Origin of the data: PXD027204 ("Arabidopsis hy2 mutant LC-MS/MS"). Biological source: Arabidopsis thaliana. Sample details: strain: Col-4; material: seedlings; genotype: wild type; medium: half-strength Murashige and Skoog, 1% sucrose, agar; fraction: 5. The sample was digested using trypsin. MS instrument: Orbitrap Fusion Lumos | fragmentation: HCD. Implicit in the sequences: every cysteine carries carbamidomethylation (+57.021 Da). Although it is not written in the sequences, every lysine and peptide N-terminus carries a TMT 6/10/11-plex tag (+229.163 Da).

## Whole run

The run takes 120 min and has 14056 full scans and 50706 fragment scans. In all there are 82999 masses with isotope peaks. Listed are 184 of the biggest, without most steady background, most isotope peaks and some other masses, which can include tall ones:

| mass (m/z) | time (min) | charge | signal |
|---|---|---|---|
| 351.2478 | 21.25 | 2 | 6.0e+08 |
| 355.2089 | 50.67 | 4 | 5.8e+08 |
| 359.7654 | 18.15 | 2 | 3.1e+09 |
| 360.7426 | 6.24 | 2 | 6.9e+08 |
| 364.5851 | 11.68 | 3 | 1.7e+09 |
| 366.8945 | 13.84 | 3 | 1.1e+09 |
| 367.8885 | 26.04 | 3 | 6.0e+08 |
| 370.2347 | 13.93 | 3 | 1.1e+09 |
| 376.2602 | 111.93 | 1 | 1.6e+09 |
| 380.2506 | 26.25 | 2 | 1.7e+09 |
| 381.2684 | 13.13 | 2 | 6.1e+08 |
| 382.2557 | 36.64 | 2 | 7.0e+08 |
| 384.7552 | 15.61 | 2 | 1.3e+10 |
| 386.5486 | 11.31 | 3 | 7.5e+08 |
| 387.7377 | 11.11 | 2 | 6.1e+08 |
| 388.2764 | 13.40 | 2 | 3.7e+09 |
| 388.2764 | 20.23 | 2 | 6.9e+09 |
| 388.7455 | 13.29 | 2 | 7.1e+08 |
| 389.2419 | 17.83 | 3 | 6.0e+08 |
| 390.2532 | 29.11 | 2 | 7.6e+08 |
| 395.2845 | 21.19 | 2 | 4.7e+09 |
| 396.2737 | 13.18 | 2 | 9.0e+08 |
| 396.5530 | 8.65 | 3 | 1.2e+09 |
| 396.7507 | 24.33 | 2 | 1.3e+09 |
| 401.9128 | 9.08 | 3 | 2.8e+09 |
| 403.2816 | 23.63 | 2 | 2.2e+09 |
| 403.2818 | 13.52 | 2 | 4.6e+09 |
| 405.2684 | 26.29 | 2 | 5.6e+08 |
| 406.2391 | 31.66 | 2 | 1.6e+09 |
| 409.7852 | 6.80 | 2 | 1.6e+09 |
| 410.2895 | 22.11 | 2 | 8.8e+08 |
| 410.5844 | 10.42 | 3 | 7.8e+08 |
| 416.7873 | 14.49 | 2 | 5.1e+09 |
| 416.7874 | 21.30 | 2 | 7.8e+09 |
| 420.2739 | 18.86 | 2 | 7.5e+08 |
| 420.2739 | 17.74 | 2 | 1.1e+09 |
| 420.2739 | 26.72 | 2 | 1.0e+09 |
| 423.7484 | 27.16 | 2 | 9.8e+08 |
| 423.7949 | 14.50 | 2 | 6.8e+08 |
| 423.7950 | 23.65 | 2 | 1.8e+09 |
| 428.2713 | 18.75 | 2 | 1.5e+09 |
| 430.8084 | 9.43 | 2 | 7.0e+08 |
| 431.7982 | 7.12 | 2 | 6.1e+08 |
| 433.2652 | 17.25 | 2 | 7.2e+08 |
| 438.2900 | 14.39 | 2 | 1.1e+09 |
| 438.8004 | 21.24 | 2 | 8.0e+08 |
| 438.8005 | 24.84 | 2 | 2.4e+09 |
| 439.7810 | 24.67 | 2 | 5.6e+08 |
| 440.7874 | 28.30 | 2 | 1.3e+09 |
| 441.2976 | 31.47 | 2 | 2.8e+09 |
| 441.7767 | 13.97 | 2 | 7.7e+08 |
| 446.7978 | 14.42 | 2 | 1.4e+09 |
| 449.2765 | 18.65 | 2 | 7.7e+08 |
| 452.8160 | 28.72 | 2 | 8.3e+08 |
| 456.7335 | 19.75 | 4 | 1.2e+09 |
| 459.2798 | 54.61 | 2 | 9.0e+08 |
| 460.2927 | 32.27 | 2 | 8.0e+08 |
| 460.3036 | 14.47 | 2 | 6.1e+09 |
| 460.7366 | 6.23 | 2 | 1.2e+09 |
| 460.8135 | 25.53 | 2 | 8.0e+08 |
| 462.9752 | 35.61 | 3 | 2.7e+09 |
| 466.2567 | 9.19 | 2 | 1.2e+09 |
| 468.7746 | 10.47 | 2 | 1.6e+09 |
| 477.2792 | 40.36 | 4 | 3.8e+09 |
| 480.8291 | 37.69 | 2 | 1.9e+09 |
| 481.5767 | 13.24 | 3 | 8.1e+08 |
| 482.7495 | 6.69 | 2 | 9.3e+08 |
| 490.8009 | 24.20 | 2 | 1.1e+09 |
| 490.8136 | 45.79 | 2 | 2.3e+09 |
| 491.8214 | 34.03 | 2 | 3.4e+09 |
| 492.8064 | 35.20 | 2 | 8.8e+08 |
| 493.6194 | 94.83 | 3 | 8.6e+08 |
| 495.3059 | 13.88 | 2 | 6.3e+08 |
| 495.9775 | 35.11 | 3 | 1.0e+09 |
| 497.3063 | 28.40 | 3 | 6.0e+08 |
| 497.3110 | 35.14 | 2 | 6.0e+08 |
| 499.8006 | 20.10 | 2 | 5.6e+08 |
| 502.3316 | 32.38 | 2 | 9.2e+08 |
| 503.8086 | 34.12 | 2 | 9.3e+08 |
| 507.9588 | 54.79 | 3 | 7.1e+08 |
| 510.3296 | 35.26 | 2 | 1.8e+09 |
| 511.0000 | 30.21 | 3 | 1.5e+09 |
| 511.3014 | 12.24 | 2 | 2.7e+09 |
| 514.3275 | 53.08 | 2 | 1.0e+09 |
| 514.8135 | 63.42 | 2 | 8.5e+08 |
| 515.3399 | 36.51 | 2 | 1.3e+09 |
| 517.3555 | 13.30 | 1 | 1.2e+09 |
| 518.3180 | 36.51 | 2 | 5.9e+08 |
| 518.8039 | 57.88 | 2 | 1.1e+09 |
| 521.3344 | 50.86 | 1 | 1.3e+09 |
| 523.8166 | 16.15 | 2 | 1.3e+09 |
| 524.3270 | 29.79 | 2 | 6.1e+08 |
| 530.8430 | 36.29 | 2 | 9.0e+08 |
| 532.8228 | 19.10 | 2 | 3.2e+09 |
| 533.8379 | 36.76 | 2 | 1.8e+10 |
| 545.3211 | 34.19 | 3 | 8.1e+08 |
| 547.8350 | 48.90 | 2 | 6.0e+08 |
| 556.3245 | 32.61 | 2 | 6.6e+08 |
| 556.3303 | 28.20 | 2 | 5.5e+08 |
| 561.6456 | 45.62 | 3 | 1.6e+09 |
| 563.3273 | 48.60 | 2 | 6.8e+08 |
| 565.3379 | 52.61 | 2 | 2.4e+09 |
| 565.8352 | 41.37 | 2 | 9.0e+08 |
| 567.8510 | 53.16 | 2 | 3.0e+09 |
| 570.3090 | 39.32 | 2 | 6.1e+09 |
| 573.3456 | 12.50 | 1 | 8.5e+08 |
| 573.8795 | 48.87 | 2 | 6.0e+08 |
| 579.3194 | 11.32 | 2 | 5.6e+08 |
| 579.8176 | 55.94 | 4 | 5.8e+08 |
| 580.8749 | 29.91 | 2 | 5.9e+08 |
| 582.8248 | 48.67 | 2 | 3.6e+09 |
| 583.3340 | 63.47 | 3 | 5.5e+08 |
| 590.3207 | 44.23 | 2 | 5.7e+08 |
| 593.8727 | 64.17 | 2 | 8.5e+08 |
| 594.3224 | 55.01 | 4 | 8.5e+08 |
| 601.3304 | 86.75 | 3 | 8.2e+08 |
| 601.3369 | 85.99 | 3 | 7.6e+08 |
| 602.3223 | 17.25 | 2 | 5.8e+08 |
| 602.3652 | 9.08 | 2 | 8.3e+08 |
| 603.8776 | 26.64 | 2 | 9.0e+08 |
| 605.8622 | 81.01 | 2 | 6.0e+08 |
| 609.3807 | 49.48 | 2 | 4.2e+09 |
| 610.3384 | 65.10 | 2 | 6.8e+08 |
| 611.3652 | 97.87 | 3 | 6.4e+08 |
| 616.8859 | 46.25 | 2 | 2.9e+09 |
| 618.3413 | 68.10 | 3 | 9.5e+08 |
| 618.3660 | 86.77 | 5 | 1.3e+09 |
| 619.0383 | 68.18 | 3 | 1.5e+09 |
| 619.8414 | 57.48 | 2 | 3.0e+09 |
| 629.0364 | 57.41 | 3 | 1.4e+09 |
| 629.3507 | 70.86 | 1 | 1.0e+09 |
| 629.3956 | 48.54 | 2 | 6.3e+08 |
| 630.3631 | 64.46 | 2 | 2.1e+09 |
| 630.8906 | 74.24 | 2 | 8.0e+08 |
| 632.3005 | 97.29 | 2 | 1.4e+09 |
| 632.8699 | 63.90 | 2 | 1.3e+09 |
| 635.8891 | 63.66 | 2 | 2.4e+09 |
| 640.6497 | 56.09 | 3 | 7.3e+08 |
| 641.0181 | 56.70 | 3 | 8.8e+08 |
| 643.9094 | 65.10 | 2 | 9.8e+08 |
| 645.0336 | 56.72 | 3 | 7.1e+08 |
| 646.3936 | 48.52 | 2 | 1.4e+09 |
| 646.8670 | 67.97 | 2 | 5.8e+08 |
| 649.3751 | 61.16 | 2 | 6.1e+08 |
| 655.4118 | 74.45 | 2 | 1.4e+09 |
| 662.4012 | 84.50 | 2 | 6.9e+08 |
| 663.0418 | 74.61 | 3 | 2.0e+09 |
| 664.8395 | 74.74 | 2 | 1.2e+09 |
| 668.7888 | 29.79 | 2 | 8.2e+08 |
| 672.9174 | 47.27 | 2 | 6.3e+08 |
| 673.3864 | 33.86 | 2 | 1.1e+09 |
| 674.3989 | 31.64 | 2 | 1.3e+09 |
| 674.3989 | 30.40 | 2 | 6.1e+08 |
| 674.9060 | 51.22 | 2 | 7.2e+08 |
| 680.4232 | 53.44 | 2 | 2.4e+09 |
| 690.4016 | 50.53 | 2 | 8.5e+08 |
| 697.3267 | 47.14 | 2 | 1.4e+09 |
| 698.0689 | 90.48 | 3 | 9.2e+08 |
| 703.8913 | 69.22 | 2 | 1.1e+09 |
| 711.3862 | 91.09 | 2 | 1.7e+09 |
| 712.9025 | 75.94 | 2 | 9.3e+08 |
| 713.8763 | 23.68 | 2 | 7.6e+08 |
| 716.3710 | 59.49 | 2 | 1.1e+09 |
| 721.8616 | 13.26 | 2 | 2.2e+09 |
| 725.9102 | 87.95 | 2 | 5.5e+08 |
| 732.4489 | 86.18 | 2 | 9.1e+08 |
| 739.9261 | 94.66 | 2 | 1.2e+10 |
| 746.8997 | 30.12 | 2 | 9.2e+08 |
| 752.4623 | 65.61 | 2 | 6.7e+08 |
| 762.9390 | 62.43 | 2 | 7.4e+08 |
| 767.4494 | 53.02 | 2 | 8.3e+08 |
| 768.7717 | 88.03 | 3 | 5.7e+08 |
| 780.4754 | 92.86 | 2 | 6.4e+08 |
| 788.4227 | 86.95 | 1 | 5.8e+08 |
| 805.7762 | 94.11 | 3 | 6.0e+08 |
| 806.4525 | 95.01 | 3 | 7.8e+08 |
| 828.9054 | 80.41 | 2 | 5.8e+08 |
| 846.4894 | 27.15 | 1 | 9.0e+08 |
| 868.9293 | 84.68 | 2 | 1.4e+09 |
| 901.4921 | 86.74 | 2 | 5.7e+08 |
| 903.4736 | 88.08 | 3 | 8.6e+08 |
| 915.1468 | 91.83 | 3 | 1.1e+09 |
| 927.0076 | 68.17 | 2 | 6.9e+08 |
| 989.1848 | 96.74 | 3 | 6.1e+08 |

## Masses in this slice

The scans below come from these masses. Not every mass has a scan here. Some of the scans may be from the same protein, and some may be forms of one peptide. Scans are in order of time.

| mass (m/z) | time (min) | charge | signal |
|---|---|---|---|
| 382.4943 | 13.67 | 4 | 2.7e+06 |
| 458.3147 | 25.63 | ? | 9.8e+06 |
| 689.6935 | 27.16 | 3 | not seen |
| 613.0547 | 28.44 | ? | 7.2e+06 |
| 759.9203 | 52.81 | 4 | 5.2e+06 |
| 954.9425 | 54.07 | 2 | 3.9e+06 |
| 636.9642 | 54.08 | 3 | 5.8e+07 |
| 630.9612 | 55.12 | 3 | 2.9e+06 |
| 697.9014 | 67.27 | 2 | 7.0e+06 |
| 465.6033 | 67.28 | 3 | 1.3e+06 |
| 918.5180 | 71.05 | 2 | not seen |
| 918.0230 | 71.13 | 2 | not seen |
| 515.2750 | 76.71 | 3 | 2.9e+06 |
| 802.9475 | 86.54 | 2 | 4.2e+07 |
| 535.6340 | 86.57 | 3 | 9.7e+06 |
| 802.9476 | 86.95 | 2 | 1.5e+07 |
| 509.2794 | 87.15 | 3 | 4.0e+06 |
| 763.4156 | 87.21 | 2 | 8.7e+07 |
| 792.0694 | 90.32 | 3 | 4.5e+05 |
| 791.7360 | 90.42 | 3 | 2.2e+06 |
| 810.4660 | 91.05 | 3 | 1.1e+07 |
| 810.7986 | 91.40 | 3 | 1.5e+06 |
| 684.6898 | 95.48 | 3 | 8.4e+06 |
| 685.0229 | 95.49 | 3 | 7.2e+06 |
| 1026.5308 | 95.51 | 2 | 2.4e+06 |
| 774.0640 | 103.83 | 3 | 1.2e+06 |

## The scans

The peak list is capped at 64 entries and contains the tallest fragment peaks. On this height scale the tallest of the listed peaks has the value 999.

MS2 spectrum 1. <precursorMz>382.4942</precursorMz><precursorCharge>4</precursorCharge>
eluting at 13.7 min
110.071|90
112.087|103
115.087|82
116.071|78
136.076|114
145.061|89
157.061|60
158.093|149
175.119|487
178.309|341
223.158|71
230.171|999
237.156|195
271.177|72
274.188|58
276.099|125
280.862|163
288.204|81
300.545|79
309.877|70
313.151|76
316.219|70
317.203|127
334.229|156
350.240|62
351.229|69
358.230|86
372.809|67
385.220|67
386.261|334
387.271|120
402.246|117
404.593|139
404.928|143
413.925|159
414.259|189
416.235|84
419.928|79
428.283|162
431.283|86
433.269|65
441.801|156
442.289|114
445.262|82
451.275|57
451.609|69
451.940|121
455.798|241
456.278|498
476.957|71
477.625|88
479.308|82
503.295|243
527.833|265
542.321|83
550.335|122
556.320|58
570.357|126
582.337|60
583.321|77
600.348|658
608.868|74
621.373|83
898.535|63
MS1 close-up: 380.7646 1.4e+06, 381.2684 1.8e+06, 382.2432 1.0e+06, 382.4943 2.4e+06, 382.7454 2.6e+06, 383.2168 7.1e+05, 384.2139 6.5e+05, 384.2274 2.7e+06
Candidate: SRPKPTNLR (very strong, 99%)
From: RPM1-interacting protein 4 (RIN4, Q8GYN5)
Peak identities:
230.17: whole tag
600.35: y5
456.28: b2-NH3
175.12: y1
527.83: y7++
503.30: y4
455.80: b4-NH3++
237.16: b2++
414.26: b7+++ isotope
413.93: b7+++
158.09: y1-NH3
317.20: b1
570.36: b3
402.25: y3
112.09: imm(R-NH3)
479.31: y6++
288.20: y2
583.32: y5-NH3
313.15: internal-PTN
271.18: y2-NH3
309.88: b4+++
385.22: y3-NH3
582.34: y5-H2O

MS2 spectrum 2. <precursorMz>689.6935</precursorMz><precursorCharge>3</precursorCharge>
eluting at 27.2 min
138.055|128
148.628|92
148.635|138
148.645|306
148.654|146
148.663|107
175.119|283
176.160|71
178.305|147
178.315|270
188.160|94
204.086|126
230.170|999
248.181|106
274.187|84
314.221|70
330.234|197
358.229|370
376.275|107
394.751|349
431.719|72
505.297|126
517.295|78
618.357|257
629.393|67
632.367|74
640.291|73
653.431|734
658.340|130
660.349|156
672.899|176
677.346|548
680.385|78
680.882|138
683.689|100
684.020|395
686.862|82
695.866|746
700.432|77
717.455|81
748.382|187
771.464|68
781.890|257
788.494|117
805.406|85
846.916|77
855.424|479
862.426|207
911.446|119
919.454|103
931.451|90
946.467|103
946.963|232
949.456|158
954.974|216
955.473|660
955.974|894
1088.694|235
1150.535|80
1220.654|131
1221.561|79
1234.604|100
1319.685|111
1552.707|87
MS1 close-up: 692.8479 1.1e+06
Candidate: QFGDAGGSSNEAANKR (very strong, 99%)
From: RPM1-interacting protein 4 (RIN4, Q8GYN5)
Peak identities:
230.17: whole tag
695.87: y12++
677.35: b4
855.42: y15++
684.02: precursor-NH3+++
358.23: b1
394.75: y5++
175.12: y1
781.89: y14++
862.43: b7
330.23: a1
748.38: b5
949.46: b8
660.35: y11++
505.30: b2
788.49: y5
1319.69: y11
683.69: precursor-H2O+++
931.45: b8-H2O
805.41: b6
686.86: y12-H2O++
717.46: y4
1150.54: b10
700.43: y4-NH3
846.92: y15-NH3++
771.46: y5-NH3
629.39: y3-NH3

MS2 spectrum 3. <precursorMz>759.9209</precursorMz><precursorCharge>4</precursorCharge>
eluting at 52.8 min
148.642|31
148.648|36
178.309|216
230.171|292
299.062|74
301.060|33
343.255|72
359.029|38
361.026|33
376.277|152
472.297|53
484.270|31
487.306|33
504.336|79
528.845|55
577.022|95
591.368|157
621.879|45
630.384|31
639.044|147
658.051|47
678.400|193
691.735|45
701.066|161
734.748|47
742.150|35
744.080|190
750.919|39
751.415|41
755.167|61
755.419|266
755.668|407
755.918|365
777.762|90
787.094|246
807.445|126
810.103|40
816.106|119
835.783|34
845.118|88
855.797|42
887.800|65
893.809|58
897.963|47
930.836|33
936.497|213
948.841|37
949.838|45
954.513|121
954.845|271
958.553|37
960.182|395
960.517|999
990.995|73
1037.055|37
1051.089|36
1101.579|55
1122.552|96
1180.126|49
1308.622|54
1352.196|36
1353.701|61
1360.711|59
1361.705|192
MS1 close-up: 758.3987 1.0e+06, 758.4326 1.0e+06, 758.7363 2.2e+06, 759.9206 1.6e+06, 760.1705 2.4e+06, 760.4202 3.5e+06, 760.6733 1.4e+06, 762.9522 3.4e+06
Candidate: IENLKGEKEGEGEEESSQK (very strong, 99%)
From: Tripeptidyl-peptidase 2 (TPP2, F4JVN6)
Peak identities:
755.67: precursor-NH3++++
755.92: precursor-NH3++++ isotope
230.17: whole tag
755.42: precursor-H2O++++
787.09: b15+++
678.40: y4
744.08: b14+++
701.07: b13+++
591.37: y3
376.28: y1
639.04: b11+++
807.45: y5
816.11: b16+++
1122.55: y8
577.02: b9+++
845.12: b17+++
504.34: y2
991.00: y14++
343.26: b1
887.80: b18+++
528.85: b5++
1308.62: y10
472.30: b2
658.05: b12+++
897.96: y12++
621.88: b7++
855.80: y17+++
1051.09: b13++
487.31: y2-NH3

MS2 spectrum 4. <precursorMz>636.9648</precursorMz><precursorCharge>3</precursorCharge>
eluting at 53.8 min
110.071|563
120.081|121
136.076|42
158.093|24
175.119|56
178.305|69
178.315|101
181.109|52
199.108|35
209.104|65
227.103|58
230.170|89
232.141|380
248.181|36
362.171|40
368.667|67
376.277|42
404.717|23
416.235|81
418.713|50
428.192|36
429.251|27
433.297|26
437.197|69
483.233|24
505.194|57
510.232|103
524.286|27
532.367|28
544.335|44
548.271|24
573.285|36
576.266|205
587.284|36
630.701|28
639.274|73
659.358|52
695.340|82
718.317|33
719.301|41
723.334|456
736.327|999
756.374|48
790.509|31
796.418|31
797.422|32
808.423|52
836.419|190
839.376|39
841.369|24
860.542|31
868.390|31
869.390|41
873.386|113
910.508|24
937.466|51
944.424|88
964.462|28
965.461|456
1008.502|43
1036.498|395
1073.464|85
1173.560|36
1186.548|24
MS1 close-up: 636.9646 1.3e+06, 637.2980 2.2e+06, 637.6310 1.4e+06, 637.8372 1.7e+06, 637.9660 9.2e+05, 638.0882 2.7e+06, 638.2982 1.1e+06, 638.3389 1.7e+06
Candidate: ADCFIEAHPEYDGR (very strong, 99%)
From: Tripeptidyl-peptidase 2 (TPP2, F4JVN6)
Peak identities:
736.33: y6
110.07: imm(H)
965.46: b6
723.33: b4
1036.50: b7
232.14: y2
576.27: b3
836.42: b5
120.08: imm(F)
873.39: y7
510.23: y4
230.17: whole tag
944.42: y8
1073.46: y9
695.34: a4
416.24: b2
639.27: y5
437.20: y7++
368.67: y6++
209.10: internal-AH
227.10: internal-PE
505.19: internal-PEYD
175.12: y1
181.11: internal-AH-CO
808.42: a5
937.47: a6
1008.50: a7
136.08: imm(Y)
719.30: y6-NH3
839.38: b12++
1173.56: b8
587.28: b8++
428.19: y7-H2O++
199.11: internal-PE-CO
718.32: y6-H2O
1186.55: y10
548.27: a3
158.09: y1-NH3
Likely co-fragmented peptide: LSGGDHIHAGTVVGK, 3+, precursor 636.04. Ions: y1 376.28, y2 433.30, y3 532.37, b5 659.36, b6 796.42, y7 860.54

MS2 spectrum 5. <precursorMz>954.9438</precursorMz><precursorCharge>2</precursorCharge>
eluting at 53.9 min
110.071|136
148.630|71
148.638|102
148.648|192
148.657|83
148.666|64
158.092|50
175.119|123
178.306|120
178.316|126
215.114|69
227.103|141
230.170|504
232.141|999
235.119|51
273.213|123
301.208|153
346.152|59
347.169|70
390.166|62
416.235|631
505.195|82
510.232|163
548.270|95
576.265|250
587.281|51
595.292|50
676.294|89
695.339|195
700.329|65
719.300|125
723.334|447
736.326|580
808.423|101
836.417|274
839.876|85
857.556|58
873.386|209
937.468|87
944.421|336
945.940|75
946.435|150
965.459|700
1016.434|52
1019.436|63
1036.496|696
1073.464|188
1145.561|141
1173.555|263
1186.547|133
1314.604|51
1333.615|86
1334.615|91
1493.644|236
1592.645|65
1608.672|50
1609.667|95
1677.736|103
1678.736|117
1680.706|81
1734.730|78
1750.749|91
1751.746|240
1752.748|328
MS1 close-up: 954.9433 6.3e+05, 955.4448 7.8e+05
Same neutral mass as scan 4, at another charge and at about the same time. Shared peaks include that scan's y1, y2, y4, y6, y7, y8, y9 and y10.
Candidate: ADCFIEAHPEYDGR (very strong, 99%)
From: Tripeptidyl-peptidase 2 (TPP2, F4JVN6)
Peak identities:
232.14: y2
965.46: b6
1036.50: b7
416.24: b2
736.33: y6
230.17: whole tag
723.33: b4
944.42: y8
836.42: b5
1173.56: b8
576.27: b3
1493.64: y12
873.39: y7
695.34: a4
1073.46: y9
510.23: y4
301.21: b1
946.44: precursor-NH3++
227.10: internal-PE
1145.56: a8
110.07: imm(H)
1186.55: y10
719.30: y6-NH3
175.12: y1
273.21: a1
1678.74: b12 isotope
1677.74: b12
808.42: a5
1609.67: y13 isotope
548.27: a3
1334.62: y11 isotope
937.47: a6
1333.62: y11
505.20: internal-PEYD
945.94: precursor-H2O++
347.17: y3
215.11: y2-NH3
700.33: b10++
390.17: internal-PEY
587.28: b8++
235.12: internal-HP
1608.67: y13
158.09: y1-NH3

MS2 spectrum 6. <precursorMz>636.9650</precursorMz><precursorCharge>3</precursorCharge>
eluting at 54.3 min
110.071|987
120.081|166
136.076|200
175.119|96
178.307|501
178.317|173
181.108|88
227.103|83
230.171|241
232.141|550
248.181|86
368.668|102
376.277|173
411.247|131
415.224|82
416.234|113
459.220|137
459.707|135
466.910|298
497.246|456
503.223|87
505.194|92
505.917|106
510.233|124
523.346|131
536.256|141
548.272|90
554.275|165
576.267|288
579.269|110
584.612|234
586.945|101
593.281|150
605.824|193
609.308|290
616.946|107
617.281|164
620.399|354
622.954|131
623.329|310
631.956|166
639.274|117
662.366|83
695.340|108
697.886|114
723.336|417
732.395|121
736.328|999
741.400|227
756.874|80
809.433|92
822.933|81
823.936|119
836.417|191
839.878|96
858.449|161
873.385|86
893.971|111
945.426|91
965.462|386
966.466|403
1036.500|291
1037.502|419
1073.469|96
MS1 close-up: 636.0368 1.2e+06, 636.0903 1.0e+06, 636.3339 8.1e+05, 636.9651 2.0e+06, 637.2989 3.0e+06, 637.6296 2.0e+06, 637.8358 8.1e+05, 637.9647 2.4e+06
The same neutral mass as scan 5, in a different charge state and at about the same time. The peaks in common include scan 5's b6, b7, y1, y2, y4, y6, y7 and y9.
Candidate: ADCFIEAHPEYDGR (very strong, 99%)
From: Tripeptidyl-peptidase 2 (TPP2, F4JVN6)
Peak identities:
736.33: y6
110.07: imm(H)
232.14: y2
723.34: b4
966.47: b6 isotope
965.46: b6
1036.50: b7
576.27: b3
230.17: whole tag
136.08: imm(Y)
836.42: b5
120.08: imm(F)
510.23: y4
639.27: y5
416.23: b2
695.34: a4
368.67: y6++
175.12: y1
1073.47: y9
505.19: internal-PEYD
548.27: a3
873.39: y7
227.10: internal-PE

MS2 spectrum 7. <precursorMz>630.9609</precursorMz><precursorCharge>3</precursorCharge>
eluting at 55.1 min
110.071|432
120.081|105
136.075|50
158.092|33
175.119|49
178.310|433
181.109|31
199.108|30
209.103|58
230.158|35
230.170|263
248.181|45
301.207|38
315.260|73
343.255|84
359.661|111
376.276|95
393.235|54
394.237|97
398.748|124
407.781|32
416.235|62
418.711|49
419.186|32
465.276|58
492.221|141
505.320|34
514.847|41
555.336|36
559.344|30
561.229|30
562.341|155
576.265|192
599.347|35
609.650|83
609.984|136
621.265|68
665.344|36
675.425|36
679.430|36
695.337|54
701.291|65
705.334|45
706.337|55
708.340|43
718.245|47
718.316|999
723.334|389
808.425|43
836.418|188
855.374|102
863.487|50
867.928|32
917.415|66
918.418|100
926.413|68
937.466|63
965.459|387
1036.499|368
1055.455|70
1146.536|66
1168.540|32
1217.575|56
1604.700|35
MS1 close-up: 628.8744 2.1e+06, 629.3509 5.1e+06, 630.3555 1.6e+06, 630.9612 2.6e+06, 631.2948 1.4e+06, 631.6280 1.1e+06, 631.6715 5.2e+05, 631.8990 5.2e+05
Against scan 4, the neutral mass is about 18.01 Da lighter. Shared peaks include that scan's b2, b3, b4, b5, b6, b7 and y1. Moved by the same mass, divided by the ion's charge: that scan's y4 to 492.22, y5 to 621.27, y6 to 718.32, y6++ to 359.66, y7 to 855.37.
Candidate: ADCFIEAHPEYD[Dehydrated]GR (strong, 85%); anything else (very weak, 15%)
From: Tripeptidyl-peptidase 2 (TPP2, F4JVN6)
Peak identities:
718.32: y6
110.07: imm(H)
723.33: b4
965.46: b6
1036.50: b7
230.17: whole tag
576.27: b3
836.42: b5
492.22: y4
359.66: y6++
120.08: imm(F)
855.37: y7
1055.46: y9
926.41: y8
621.27: y5
701.29: y6-NH3
937.47: a6
416.24: b2
209.10: internal-AH
695.34: a4
136.08: imm(Y)
175.12: y1
808.43: a5
301.21: b1
158.09: y1-NH3
419.19: y7-H2O++
1168.54: y10
181.11: internal-AH-CO

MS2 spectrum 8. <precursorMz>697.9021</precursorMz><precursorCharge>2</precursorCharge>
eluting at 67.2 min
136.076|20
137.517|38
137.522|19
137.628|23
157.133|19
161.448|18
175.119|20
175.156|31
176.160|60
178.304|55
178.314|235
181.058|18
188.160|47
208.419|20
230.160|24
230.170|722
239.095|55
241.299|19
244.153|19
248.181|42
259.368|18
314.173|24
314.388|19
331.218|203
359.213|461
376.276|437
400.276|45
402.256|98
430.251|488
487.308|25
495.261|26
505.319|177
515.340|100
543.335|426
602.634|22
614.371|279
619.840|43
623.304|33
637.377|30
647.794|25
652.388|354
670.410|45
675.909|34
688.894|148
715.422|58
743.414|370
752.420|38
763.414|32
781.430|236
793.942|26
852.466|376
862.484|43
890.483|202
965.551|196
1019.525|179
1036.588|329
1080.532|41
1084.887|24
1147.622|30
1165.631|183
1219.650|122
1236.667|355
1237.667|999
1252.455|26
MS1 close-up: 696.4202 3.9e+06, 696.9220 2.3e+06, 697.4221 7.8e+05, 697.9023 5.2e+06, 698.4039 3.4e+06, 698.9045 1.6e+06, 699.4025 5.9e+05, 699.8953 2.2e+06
Candidate: EALAEFEK (very strong, 99%)
From: UPF0496 protein At3g28270 (At3g28270, Q9LHD9)
Peak identities:
230.17: whole tag
430.25: b2
359.21: b1
376.28: y1
543.34: b3
852.47: y5
743.41: b5
652.39: y3
1036.59: y7
614.37: b4
781.43: y4
331.22: a1
890.48: b6
965.55: y6
1019.53: b7
505.32: y2
688.89: precursor-H2O++
515.34: a3
402.26: a2
715.42: a5
862.48: a6
763.41: y4-H2O
487.31: y2-H2O
314.17: internal-LAE

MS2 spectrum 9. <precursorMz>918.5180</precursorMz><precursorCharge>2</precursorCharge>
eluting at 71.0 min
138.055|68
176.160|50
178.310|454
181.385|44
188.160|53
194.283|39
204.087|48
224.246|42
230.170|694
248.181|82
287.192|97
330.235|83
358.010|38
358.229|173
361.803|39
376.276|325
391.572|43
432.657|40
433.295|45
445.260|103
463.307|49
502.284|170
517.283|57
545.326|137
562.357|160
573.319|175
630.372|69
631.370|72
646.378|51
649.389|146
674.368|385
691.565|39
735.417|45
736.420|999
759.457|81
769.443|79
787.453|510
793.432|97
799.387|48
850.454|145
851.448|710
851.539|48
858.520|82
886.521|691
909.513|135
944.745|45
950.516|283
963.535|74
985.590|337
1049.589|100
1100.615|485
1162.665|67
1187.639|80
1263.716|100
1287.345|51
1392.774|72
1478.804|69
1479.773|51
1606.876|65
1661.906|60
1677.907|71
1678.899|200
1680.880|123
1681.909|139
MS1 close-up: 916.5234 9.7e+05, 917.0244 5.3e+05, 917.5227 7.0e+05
Candidate: GASGATLVVN[Deamidated]SSWK (very strong, 99%)
From: Tripeptidyl-peptidase 2 (TPP2, F4JVN6)
Peak identities:
736.42: y4
851.45: y5
230.17: whole tag
886.52: b8
787.45: b7
1100.62: b10
674.37: b6
985.59: b9
376.28: y1
950.52: y6
573.32: b5
358.23: b2
502.28: b4
562.36: y2
649.39: y3
545.33: y2-NH3
909.51: precursor-H2O++
445.26: b3
1263.72: y9
1049.59: y7
287.19: b1
330.24: a2
858.52: a8
759.46: a7
1187.64: b11
769.44: b7-H2O
1478.80: y12
1162.67: y8

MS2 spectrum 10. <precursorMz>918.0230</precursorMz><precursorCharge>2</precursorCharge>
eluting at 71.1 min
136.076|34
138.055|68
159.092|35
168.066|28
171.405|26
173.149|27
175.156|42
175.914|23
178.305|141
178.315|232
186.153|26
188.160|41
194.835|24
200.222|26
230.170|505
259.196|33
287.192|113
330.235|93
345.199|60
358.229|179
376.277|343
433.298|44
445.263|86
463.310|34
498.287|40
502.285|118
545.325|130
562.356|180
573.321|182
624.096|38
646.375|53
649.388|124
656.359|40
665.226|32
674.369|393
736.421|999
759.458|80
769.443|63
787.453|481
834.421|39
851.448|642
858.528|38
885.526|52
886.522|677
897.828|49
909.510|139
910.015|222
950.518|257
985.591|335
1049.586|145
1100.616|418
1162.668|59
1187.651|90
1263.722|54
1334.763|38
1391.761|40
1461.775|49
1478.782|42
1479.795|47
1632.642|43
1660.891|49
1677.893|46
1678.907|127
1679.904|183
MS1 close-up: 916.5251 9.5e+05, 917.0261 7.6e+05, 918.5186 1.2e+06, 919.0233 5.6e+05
Compared with scan 9, the neutral mass is about 0.99 Da lighter. The peaks in common include scan 9's b6, b7, b8, b9, y1, y2, y3 and y4.
Candidate: GASGATLVVNSSWK (very strong, 99%)
From: Tripeptidyl-peptidase 2 (TPP2, F4JVN6)
Peak identities:
736.42: y4
886.52: b8
230.17: whole tag
787.45: b7
674.37: b6
376.28: y1
985.59: b9
910.02: precursor-NH3++ isotope
573.32: b5
562.36: y2
358.23: b2
909.51: precursor-NH3++
545.33: y2-NH3
649.39: y3
502.29: b4
287.19: b1
330.24: a2
445.26: b3
759.46: a7
769.44: b7-H2O
646.38: a6
656.36: b6-H2O
858.53: a8
159.09: imm(W)
259.20: a1

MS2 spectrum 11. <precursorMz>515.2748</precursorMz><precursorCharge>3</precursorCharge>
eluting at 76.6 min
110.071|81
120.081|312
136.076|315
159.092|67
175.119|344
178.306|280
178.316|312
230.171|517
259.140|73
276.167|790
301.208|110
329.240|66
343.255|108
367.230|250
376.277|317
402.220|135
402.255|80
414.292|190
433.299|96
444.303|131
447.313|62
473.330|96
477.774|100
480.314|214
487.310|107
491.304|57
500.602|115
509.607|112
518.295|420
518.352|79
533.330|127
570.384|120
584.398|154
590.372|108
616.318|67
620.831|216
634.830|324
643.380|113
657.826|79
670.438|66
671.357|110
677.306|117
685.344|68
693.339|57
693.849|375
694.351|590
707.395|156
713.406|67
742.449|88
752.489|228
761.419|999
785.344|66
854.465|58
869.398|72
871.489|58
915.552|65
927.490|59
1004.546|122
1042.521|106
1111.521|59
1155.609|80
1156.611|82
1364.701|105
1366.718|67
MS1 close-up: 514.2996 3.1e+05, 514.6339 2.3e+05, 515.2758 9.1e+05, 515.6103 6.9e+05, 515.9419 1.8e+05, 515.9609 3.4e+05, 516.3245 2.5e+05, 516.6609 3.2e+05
Candidate: no reliable match

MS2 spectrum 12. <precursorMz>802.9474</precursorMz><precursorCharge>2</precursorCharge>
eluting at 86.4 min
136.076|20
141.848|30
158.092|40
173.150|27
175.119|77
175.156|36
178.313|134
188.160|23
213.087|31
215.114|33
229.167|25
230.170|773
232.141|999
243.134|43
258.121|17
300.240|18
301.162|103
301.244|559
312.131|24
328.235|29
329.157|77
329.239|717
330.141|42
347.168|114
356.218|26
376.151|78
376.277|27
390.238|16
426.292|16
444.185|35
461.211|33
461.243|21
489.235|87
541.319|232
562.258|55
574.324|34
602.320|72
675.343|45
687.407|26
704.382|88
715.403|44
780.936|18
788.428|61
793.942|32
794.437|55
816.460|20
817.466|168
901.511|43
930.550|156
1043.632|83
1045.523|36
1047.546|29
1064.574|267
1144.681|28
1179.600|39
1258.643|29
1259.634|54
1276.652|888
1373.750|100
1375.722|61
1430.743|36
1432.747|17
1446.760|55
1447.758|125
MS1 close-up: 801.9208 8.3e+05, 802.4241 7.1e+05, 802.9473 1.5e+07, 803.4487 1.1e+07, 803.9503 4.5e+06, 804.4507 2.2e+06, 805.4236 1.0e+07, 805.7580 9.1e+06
Candidate: VPDYLLLTNN[Deamidated]GR (very strong, 99%)
From: Tripeptidyl-peptidase 2 (TPP2, F4JVN6)
Peak identities:
232.14: y2
1276.65: y11
230.17: whole tag
329.24: b1
301.24: a1
1064.57: y9
541.32: b3
817.47: b5
930.55: b6
347.17: y3
1373.75: b10
704.38: b4
489.24: internal-PDYL
1043.63: b7
376.15: internal-PDY
175.12: y1
329.16: y3-H2O
602.32: internal-PDYLL
788.43: y7
794.44: precursor-NH3++
562.26: y5
1259.63: y11-NH3
675.34: y6
715.40: internal-PDYLLL
901.51: y8
330.14: y3-NH3
158.09: y1-NH3
1179.60: y10
444.19: y4-NH3
461.21: y4
215.11: y2-NH3
793.94: precursor-H2O++
213.09: internal-PD
1047.55: y9-NH3
1258.64: y11-H2O
1144.68: b8
136.08: imm(Y)
426.29: b2
390.24: internal-YLL

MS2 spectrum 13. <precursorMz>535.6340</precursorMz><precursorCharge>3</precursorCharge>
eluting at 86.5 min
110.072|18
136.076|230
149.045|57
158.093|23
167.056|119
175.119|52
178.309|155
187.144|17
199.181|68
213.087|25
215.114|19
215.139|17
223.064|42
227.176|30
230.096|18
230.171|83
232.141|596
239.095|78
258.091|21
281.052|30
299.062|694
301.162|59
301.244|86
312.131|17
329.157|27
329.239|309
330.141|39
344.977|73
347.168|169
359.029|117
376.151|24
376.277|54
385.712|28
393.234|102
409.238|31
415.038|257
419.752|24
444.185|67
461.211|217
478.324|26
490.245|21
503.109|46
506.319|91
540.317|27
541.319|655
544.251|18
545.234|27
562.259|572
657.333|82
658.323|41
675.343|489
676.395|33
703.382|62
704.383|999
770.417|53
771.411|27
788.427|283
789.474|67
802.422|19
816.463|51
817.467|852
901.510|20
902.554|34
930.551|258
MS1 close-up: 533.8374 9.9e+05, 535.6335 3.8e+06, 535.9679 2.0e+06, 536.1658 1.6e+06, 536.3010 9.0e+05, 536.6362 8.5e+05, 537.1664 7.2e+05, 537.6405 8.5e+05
The same neutral mass as scan 12, at another charge and at about the same time. The peaks in common include that scan's y1, y2, y3, y4, y5, y6, y7 and y8.
Candidate: VPDYLLLTNN[Deamidated]GR (very strong, 99%)
From: Tripeptidyl-peptidase 2 (TPP2, F4JVN6)
Peak identities:
704.38: b4
817.47: b5
541.32: b3
232.14: y2
562.26: y5
675.34: y6
329.24: b1
788.43: y7
930.55: b6
136.08: imm(Y)
461.21: y4
347.17: y3
301.24: a1
230.17: whole tag
657.33: y6-H2O
199.18: internal-LL-CO
444.19: y4-NH3
789.47: a5
770.42: y7-H2O
175.12: y1
330.14: y3-NH3
902.55: a6
227.18: internal-LL
385.71: y7-H2O++
545.23: y5-NH3
329.16: y3-H2O
213.09: internal-PD
376.15: internal-PDY
158.09: y1-NH3
901.51: y8
215.11: y2-NH3
544.25: y5-H2O
187.14: internal-LT-CO
215.14: internal-LT

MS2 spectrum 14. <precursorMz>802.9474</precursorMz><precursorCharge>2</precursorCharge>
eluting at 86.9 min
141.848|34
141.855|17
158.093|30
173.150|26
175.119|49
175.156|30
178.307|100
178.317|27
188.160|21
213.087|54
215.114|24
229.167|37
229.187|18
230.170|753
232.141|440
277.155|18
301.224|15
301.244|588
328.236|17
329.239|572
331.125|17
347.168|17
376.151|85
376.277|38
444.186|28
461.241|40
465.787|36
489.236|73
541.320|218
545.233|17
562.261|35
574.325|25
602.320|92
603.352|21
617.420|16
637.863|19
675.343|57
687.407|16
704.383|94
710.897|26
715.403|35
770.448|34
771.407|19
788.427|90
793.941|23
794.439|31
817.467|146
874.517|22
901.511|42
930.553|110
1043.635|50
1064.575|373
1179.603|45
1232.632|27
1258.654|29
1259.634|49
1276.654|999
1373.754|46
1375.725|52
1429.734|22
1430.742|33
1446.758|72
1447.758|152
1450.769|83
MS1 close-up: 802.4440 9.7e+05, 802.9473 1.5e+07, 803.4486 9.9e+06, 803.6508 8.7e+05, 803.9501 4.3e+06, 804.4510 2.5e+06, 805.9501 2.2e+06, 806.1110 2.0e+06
Same precursor as scan 12. The peaks in common include scan 12's y3, y5, y6, y7, y8, y9, y10 and y11.
Candidate: VPDYLLLTNN[Deamidated]GR (very strong, 99%)
From: Tripeptidyl-peptidase 2 (TPP2, F4JVN6)
Peak identities:
1276.65: y11
230.17: whole tag
301.24: a1
329.24: b1
232.14: y2
1064.58: y9
541.32: b3
817.47: b5
930.55: b6
704.38: b4
602.32: internal-PDYLL
788.43: y7
376.15: internal-PDY
489.24: internal-PDYL
675.34: y6
213.09: internal-PD
1043.64: b7
1259.63: y11-NH3
175.12: y1
1373.75: b10
1179.60: y10
901.51: y8
562.26: y5
715.40: internal-PDYLLL
794.44: precursor-NH3++
158.09: y1-NH3
1258.65: y11-H2O
444.19: y4-NH3
215.11: y2-NH3
793.94: precursor-H2O++
771.41: y7-NH3
277.16: internal-YL
545.23: y5-NH3
347.17: y3
331.13: internal-TNN[Deamidated]

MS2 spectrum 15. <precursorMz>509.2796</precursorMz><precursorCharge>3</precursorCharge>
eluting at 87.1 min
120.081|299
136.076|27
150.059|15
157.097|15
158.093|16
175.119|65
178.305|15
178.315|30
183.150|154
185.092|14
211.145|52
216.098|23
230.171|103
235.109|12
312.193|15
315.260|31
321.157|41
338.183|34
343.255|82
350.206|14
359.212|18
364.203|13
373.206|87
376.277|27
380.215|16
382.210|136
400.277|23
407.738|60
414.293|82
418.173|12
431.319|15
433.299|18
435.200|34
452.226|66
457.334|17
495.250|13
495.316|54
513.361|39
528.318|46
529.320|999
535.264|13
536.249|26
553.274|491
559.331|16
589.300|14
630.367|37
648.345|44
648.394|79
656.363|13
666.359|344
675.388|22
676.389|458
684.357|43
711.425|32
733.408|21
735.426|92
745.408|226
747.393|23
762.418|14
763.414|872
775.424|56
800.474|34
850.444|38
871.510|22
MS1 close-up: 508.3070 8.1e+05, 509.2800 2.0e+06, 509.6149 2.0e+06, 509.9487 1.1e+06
Candidate: LADFSPLTNYR (very strong, 99%)
From: Tripeptidyl-peptidase 2 (TPP2, F4JVN6)
Peak identities:
529.32: b3
763.41: b5
553.27: y4
676.39: b4
666.36: y5
120.08: imm(F)
745.41: b5-H2O
183.15: internal-PL-CO
382.21: y6++
230.17: whole tag
735.43: a5
373.21: y6-H2O++
414.29: b2
343.26: b1
648.39: a4
452.23: y3
175.12: y1
211.15: internal-PL
648.35: y5-H2O
321.16: y2-NH3
850.44: y7
338.18: y2
435.20: y3-NH3
315.26: a1
136.08: imm(Y)
536.25: y4-NH3
216.10: internal-TN
158.09: y1-NH3
312.19: internal-PLT
157.10: internal-SP-CO
185.09: internal-SP
589.30: internal-PLTNY
535.26: y4-H2O
235.11: internal-FS

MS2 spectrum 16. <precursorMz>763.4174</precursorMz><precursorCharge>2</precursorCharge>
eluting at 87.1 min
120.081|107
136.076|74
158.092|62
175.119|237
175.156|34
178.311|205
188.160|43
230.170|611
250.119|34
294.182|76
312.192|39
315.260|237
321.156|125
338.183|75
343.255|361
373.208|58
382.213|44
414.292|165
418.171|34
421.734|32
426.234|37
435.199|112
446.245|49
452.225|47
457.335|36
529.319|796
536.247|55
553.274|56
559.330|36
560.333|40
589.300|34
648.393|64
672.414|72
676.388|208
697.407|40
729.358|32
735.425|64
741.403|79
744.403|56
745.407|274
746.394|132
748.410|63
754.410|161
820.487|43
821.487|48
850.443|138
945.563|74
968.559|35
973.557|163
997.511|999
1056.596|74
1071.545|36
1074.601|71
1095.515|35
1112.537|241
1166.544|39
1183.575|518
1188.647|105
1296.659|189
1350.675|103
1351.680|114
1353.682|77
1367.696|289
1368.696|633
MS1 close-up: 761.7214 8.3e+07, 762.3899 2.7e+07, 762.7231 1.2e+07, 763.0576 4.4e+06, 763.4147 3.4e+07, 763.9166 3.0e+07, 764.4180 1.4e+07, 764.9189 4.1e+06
Same neutral mass as scan 15, in a different charge state and at about the same time. Recurring here: scan 15's b3, b4, y1, y2, y3, y4, y6++ and y7.
Candidate: LADFSPLTNYR (very strong, 99%)
From: Tripeptidyl-peptidase 2 (TPP2, F4JVN6)
Peak identities:
997.51: y8
529.32: b3
230.17: whole tag
1183.58: y10
343.26: b1
745.41: b5-H2O
1112.54: y9
175.12: y1
315.26: a1
676.39: b4
414.29: b2
973.56: b7
754.41: precursor-H2O++
850.44: y7
321.16: y2-NH3
435.20: y3-NH3
120.08: imm(F)
1188.65: b9
294.18: internal-PLT-H2O
338.18: y2
945.56: a7
1056.60: b8-H2O
136.08: imm(Y)
1074.60: b8
648.39: a4
158.09: y1-NH3
553.27: y4
536.25: y4-NH3
452.23: y3
382.21: y6++
1166.54: y10-NH3
312.19: internal-PLT
426.23: internal-PLTN
1095.52: y9-NH3
589.30: internal-PLTNY

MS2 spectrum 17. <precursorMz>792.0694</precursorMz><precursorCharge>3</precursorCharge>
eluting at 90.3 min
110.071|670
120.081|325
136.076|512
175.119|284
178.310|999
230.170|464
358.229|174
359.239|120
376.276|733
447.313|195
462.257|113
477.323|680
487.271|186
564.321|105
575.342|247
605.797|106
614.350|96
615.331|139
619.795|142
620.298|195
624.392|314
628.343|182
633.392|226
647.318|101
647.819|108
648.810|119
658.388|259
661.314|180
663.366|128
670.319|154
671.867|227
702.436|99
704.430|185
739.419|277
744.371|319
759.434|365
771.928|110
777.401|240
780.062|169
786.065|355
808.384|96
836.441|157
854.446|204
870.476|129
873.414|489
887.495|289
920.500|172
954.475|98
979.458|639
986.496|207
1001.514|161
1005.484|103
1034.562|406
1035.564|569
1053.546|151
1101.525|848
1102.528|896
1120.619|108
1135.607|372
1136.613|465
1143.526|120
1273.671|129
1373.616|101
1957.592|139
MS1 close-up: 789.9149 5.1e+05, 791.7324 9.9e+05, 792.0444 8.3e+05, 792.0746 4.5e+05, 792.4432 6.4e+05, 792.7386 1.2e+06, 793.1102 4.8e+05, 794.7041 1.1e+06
Candidate: QEQEELDHTFQTGLEAIR as its M+1 isotope (very strong, 99%)
From: Peptidyl-tRNA hydrolase, chloroplastic (At1g18440, Q8GW64)
Peak identities:
1102.53: b7 isotope
1101.53: b7
110.07: imm(H)
1035.56: y9 isotope
873.41: b5
1136.61: y10 isotope
230.17: whole tag
1034.56: y9
1135.61: y10
759.43: y7
786.07: precursor-NH3+++
120.08: imm(F)
744.37: b4
887.50: y8
175.12: y1
658.39: y6
986.50: b6
620.30: b8++ isotope
487.27: b2
661.31: b9-H2O++
358.23: b1
670.32: b9++
619.80: b8++
615.33: b3
359.24: y3

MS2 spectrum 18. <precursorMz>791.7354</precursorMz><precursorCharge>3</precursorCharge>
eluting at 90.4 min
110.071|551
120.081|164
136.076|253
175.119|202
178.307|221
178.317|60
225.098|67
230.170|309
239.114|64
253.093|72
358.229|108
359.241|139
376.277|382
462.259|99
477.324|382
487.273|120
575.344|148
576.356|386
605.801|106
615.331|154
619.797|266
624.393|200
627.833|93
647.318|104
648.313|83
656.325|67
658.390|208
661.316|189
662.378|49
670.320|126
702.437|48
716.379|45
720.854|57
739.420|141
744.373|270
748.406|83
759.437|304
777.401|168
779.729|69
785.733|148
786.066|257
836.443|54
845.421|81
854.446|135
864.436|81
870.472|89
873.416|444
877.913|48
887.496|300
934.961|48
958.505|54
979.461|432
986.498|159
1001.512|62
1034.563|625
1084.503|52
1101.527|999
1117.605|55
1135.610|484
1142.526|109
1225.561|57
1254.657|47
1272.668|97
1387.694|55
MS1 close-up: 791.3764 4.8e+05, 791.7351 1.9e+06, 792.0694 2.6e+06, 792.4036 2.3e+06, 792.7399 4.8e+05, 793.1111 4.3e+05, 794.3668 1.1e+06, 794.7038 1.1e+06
Candidate: QEQEELDHTFQTGLEAIR (very strong, 99%)
From: Peptidyl-tRNA hydrolase, chloroplastic (At1g18440, Q8GW64)
Peak identities:
1101.53: b7
1034.56: y9
110.07: imm(H)
1135.61: y10
873.42: b5
230.17: whole tag
759.44: y7
887.50: y8
744.37: b4
619.80: b8++
786.07: precursor-NH3+++
658.39: y6
175.12: y1
661.32: b9-H2O++
120.08: imm(F)
986.50: b6
615.33: b3
785.73: precursor-H2O+++
359.24: y3
670.32: b9++
487.27: b2
358.23: b1
1272.67: y11
627.83: y11-H2O++
870.47: y8-NH3
845.42: a5
253.09: internal-DH
225.10: internal-DH-CO
239.11: internal-HT
1117.61: y10-H2O
1387.69: y12
958.51: a6
1084.50: b7-NH3
877.91: b13-H2O++
1254.66: y11-H2O
716.38: a4

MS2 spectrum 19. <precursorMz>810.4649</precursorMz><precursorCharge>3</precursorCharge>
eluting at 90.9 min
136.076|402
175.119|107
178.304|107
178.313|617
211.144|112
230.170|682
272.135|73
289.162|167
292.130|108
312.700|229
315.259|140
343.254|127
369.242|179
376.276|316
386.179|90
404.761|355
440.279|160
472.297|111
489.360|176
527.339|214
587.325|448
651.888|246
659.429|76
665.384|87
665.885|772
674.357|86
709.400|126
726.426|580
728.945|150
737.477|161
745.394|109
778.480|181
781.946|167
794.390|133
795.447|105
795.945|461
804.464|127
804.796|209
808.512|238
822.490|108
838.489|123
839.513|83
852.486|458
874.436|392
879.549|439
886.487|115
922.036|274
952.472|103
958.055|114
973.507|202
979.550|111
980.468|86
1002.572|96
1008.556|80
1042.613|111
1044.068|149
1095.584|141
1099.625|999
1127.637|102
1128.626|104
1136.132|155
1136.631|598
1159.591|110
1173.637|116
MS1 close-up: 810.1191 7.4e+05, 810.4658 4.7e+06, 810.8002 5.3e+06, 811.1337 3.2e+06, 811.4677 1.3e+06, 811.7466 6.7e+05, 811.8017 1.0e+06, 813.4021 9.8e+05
Candidate: LEDSAEVKPYIPLLNNR (very strong, 99%)
From: Tripeptidyl-peptidase 2 (TPP2, F4JVN6)
Peak identities:
1099.63: y9
665.89: b8++
230.17: whole tag
726.43: y6
795.95: b10++
852.49: b11++
587.33: b3
136.08: imm(Y)
874.44: b6
922.04: y14++
804.80: precursor-NH3+++
973.51: b7
778.48: y11++
289.16: y2
728.95: y10++
1044.07: y16++
315.26: a1
343.25: b1
804.46: precursor-H2O+++
709.40: y6-NH3
211.14: internal-IP
472.30: b2
979.55: y15++
745.39: b5
822.49: y7-NH3
175.12: y1
1002.57: y8
386.18: y3-NH3
674.36: b4
839.51: y7
272.14: y2-NH3

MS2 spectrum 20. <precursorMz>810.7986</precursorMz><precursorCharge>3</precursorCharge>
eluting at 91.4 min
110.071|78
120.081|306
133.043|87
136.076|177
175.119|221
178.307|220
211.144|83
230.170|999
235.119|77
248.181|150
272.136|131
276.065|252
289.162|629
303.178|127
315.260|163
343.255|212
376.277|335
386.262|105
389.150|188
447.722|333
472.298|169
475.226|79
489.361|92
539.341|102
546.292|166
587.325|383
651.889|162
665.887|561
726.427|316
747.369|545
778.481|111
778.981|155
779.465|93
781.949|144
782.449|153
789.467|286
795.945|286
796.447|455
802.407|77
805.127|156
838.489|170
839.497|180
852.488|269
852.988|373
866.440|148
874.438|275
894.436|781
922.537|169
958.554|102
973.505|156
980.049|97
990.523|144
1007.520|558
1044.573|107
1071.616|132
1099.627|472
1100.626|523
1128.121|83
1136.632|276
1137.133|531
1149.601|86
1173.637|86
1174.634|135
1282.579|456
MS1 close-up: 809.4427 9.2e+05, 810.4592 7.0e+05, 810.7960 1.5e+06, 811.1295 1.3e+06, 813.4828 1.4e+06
Candidate: LEDSAEVKPYIPLLNNR as its M+1 isotope (moderate, 80%); LEDSAEVKPYIPLLN[Deamidated]NR (very weak, 5%)
A deamidated peptide is hard to tell from a heavier isotope of the unmodified one.
From: Tripeptidyl-peptidase 2 (TPP2, F4JVN6)
Peak identities (top candidate):
230.17: whole tag
289.16: y2
665.89: b8++
1100.63: y9 isotope
1099.63: y9
796.45: b10++ isotope
587.33: b3
852.99: b11++ isotope
726.43: y6
795.95: b10++
874.44: b6
852.49: b11++
175.12: y1
343.26: b1
136.08: imm(Y)
472.30: b2
315.26: a1
973.51: b7
778.98: y11++ isotope
272.14: y2-NH3
778.48: y11++

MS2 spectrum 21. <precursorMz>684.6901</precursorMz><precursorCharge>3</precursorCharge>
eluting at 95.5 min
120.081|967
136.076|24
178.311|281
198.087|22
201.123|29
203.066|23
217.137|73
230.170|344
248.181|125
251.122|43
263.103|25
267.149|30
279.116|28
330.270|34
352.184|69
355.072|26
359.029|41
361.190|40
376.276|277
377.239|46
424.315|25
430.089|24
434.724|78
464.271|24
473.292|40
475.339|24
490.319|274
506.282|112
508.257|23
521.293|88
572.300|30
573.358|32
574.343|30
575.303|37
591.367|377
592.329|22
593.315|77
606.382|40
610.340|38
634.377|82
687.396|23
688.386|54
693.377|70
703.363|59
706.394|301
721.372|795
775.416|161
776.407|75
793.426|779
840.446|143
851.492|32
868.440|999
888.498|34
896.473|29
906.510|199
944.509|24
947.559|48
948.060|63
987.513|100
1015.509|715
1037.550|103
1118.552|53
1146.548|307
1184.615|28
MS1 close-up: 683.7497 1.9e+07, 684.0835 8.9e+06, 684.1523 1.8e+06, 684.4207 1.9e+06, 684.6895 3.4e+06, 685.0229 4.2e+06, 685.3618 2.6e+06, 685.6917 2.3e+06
Candidate: FESQFFMISDTNK (very strong, 99%)
From: Tripeptidyl-peptidase 2 (TPP2, F4JVN6)
Peak identities:
868.44: b5
120.08: imm(F)
721.37: b4
793.43: y5
1015.51: b6
591.37: y3
230.17: whole tag
1146.55: b7
706.39: y4
376.28: y1
490.32: y2
906.51: y6
775.42: y5-H2O
840.45: a5
506.28: b2
1037.55: y7
987.51: a6
593.32: b3
693.38: a4
703.36: b4-H2O
688.39: y4-H2O
1118.55: a7
377.24: b1
251.12: internal-FM-CO
473.29: y2-NH3
575.30: b3-H2O
888.50: y6-H2O
573.36: y3-H2O
574.34: y3-NH3
201.12: internal-IS
1184.62: y8
279.12: internal-FM
203.07: internal-SD

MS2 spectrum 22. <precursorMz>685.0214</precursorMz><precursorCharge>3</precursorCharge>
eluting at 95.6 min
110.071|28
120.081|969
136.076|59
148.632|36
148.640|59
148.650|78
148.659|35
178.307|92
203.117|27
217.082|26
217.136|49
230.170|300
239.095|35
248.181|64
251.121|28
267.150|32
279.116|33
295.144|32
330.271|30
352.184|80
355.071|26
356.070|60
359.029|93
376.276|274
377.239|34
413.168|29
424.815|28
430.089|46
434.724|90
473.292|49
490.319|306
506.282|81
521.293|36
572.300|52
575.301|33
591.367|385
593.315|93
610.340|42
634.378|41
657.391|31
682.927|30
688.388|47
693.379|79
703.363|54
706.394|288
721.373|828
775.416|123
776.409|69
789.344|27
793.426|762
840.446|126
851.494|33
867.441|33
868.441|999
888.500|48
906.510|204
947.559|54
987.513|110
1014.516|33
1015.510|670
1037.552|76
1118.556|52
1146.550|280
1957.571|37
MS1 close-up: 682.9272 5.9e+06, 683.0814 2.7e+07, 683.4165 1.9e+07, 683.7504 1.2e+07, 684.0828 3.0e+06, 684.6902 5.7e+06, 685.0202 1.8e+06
Candidate: FESQFFMISDTNK as its M+1 isotope (very strong, 99%)
From: Tripeptidyl-peptidase 2 (TPP2, F4JVN6)
Peak identities:
868.44: b5
120.08: imm(F)
721.37: b4
793.43: y5
1015.51: b6
591.37: y3
490.32: y2
230.17: whole tag
706.39: y4
1146.55: b7
376.28: y1
906.51: y6
840.45: a5
775.42: y5-H2O
987.51: a6
593.32: b3
506.28: b2
693.38: a4
1037.55: y7
703.36: b4-H2O
1118.56: a7
473.29: y2-NH3
888.50: y6-H2O
688.39: y4-H2O
377.24: b1
575.30: b3-H2O
279.12: internal-FM
295.14: internal-FF
267.15: internal-FF-CO
251.12: internal-FM-CO
217.08: internal-ES

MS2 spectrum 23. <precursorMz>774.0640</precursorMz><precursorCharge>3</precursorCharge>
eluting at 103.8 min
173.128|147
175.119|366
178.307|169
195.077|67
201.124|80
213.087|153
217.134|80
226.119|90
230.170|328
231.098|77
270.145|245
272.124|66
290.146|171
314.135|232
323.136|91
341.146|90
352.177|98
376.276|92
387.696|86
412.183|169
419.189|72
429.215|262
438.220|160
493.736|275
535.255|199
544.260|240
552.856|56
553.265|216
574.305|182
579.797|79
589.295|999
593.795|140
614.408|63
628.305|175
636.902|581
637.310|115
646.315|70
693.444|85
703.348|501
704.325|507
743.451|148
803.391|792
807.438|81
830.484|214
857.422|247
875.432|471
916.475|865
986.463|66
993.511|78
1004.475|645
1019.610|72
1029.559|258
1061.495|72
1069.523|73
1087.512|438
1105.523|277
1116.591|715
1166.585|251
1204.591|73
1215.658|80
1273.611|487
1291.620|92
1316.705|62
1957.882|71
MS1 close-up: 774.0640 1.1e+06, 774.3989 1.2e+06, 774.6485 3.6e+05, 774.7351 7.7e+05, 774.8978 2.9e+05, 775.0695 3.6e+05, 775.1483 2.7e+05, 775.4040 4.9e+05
Candidate: TNEEATETVSILVDGLEDR (very strong, 99%)
From: UPF0496 protein At3g28270 (At3g28270, Q9LHD9)
Peak identities:
589.30: y5
916.48: y8
803.39: y7
1116.59: y10
1004.48: b7
704.33: y6
703.35: b4
1273.61: b10-H2O
875.43: b6
1087.51: b8-H2O
175.12: y1
230.17: whole tag
1105.52: b8
1029.56: y9
857.42: b6-H2O
574.31: b3
290.15: y2
213.09: internal-TE-H2O
173.13: internal-TV-CO
1291.62: b10
1215.66: y11
201.12: internal-TV
231.10: internal-TE
1204.59: b9
419.19: y3
986.46: b7-H2O
272.12: internal-VDG
1316.71: y12
Likely co-fragmented peptide: AISLESPQTPFDEVGSFLR, 3+, precursor 774.75. Ions: b4 614.41, b5 743.45, y7 807.44, b6 830.48, y10 1166.59

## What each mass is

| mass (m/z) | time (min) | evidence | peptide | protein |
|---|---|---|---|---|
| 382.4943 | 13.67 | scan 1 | SRPKPTNLR | RIN4 |
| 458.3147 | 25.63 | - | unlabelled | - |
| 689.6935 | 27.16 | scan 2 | QFGDAGGSSNEAANKR | RIN4 |
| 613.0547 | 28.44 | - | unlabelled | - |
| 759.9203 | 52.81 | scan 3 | IENLKGEKEGEGEEESSQK | TPP2 |
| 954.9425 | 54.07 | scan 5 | ADCFIEAHPEYDGR | TPP2 |
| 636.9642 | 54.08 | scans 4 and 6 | ADCFIEAHPEYDGR | TPP2 |
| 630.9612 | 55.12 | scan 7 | ADCFIEAHPEYD[Dehydrated]GR | TPP2 |
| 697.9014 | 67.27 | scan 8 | EALAEFEK | At3g28270 |
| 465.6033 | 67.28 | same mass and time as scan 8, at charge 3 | EALAEFEK | At3g28270 |
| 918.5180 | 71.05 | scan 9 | GASGATLVVN[Deamidated]SSWK | TPP2 |
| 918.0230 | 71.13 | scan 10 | GASGATLVVNSSWK | TPP2 |
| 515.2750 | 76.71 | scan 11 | unlabelled | - |
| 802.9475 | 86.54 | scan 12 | VPDYLLLTNN[Deamidated]GR | TPP2 |
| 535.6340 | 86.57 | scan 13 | VPDYLLLTNN[Deamidated]GR | TPP2 |
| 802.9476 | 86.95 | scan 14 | VPDYLLLTNN[Deamidated]GR | TPP2 |
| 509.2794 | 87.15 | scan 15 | LADFSPLTNYR | TPP2 |
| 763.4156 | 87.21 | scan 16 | LADFSPLTNYR | TPP2 |
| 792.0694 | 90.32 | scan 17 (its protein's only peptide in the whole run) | QEQEELDHTFQTGLEAIR as its M+1 isotope | At1g18440 (rests on one peptide) |
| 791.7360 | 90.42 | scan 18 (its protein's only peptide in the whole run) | QEQEELDHTFQTGLEAIR | At1g18440 (rests on one peptide) |
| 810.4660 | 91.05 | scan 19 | LEDSAEVKPYIPLLNNR | TPP2 |
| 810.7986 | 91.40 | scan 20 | LEDSAEVKPYIPLLNNR as its M+1 isotope (uncertain) | TPP2 |
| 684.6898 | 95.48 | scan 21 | FESQFFMISDTNK | TPP2 |
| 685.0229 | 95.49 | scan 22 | FESQFFMISDTNK as its M+1 isotope | TPP2 |
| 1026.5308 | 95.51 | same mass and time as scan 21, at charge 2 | FESQFFMISDTNK | TPP2 |
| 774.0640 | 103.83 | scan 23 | TNEEATETVSILVDGLEDR | At3g28270 |

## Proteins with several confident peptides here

- Scans 1 and 2: 2 peptides of RPM1-interacting protein 4 (RIN4, Q8GYN5). These scans cover residues 87-102 and 129-137 of its 211 residues.
- Scans 3, 4, 5, 6, 7, 9, 10, 12, 13, 14, 15, 16, 19, 20, 21 and 22: 7 peptides of Tripeptidyl-peptidase 2 (TPP2, F4JVN6). These scans cover residues 124-137, 193-206, 326-336, 701-712, 951-967, 973-985 and 1270-1288 of its 1380 residues.
- Scans 8 and 23: 2 peptides of UPF0496 protein At3g28270 (At3g28270, Q9LHD9). These scans cover residues 130-137 and 290-308 of its 374 residues.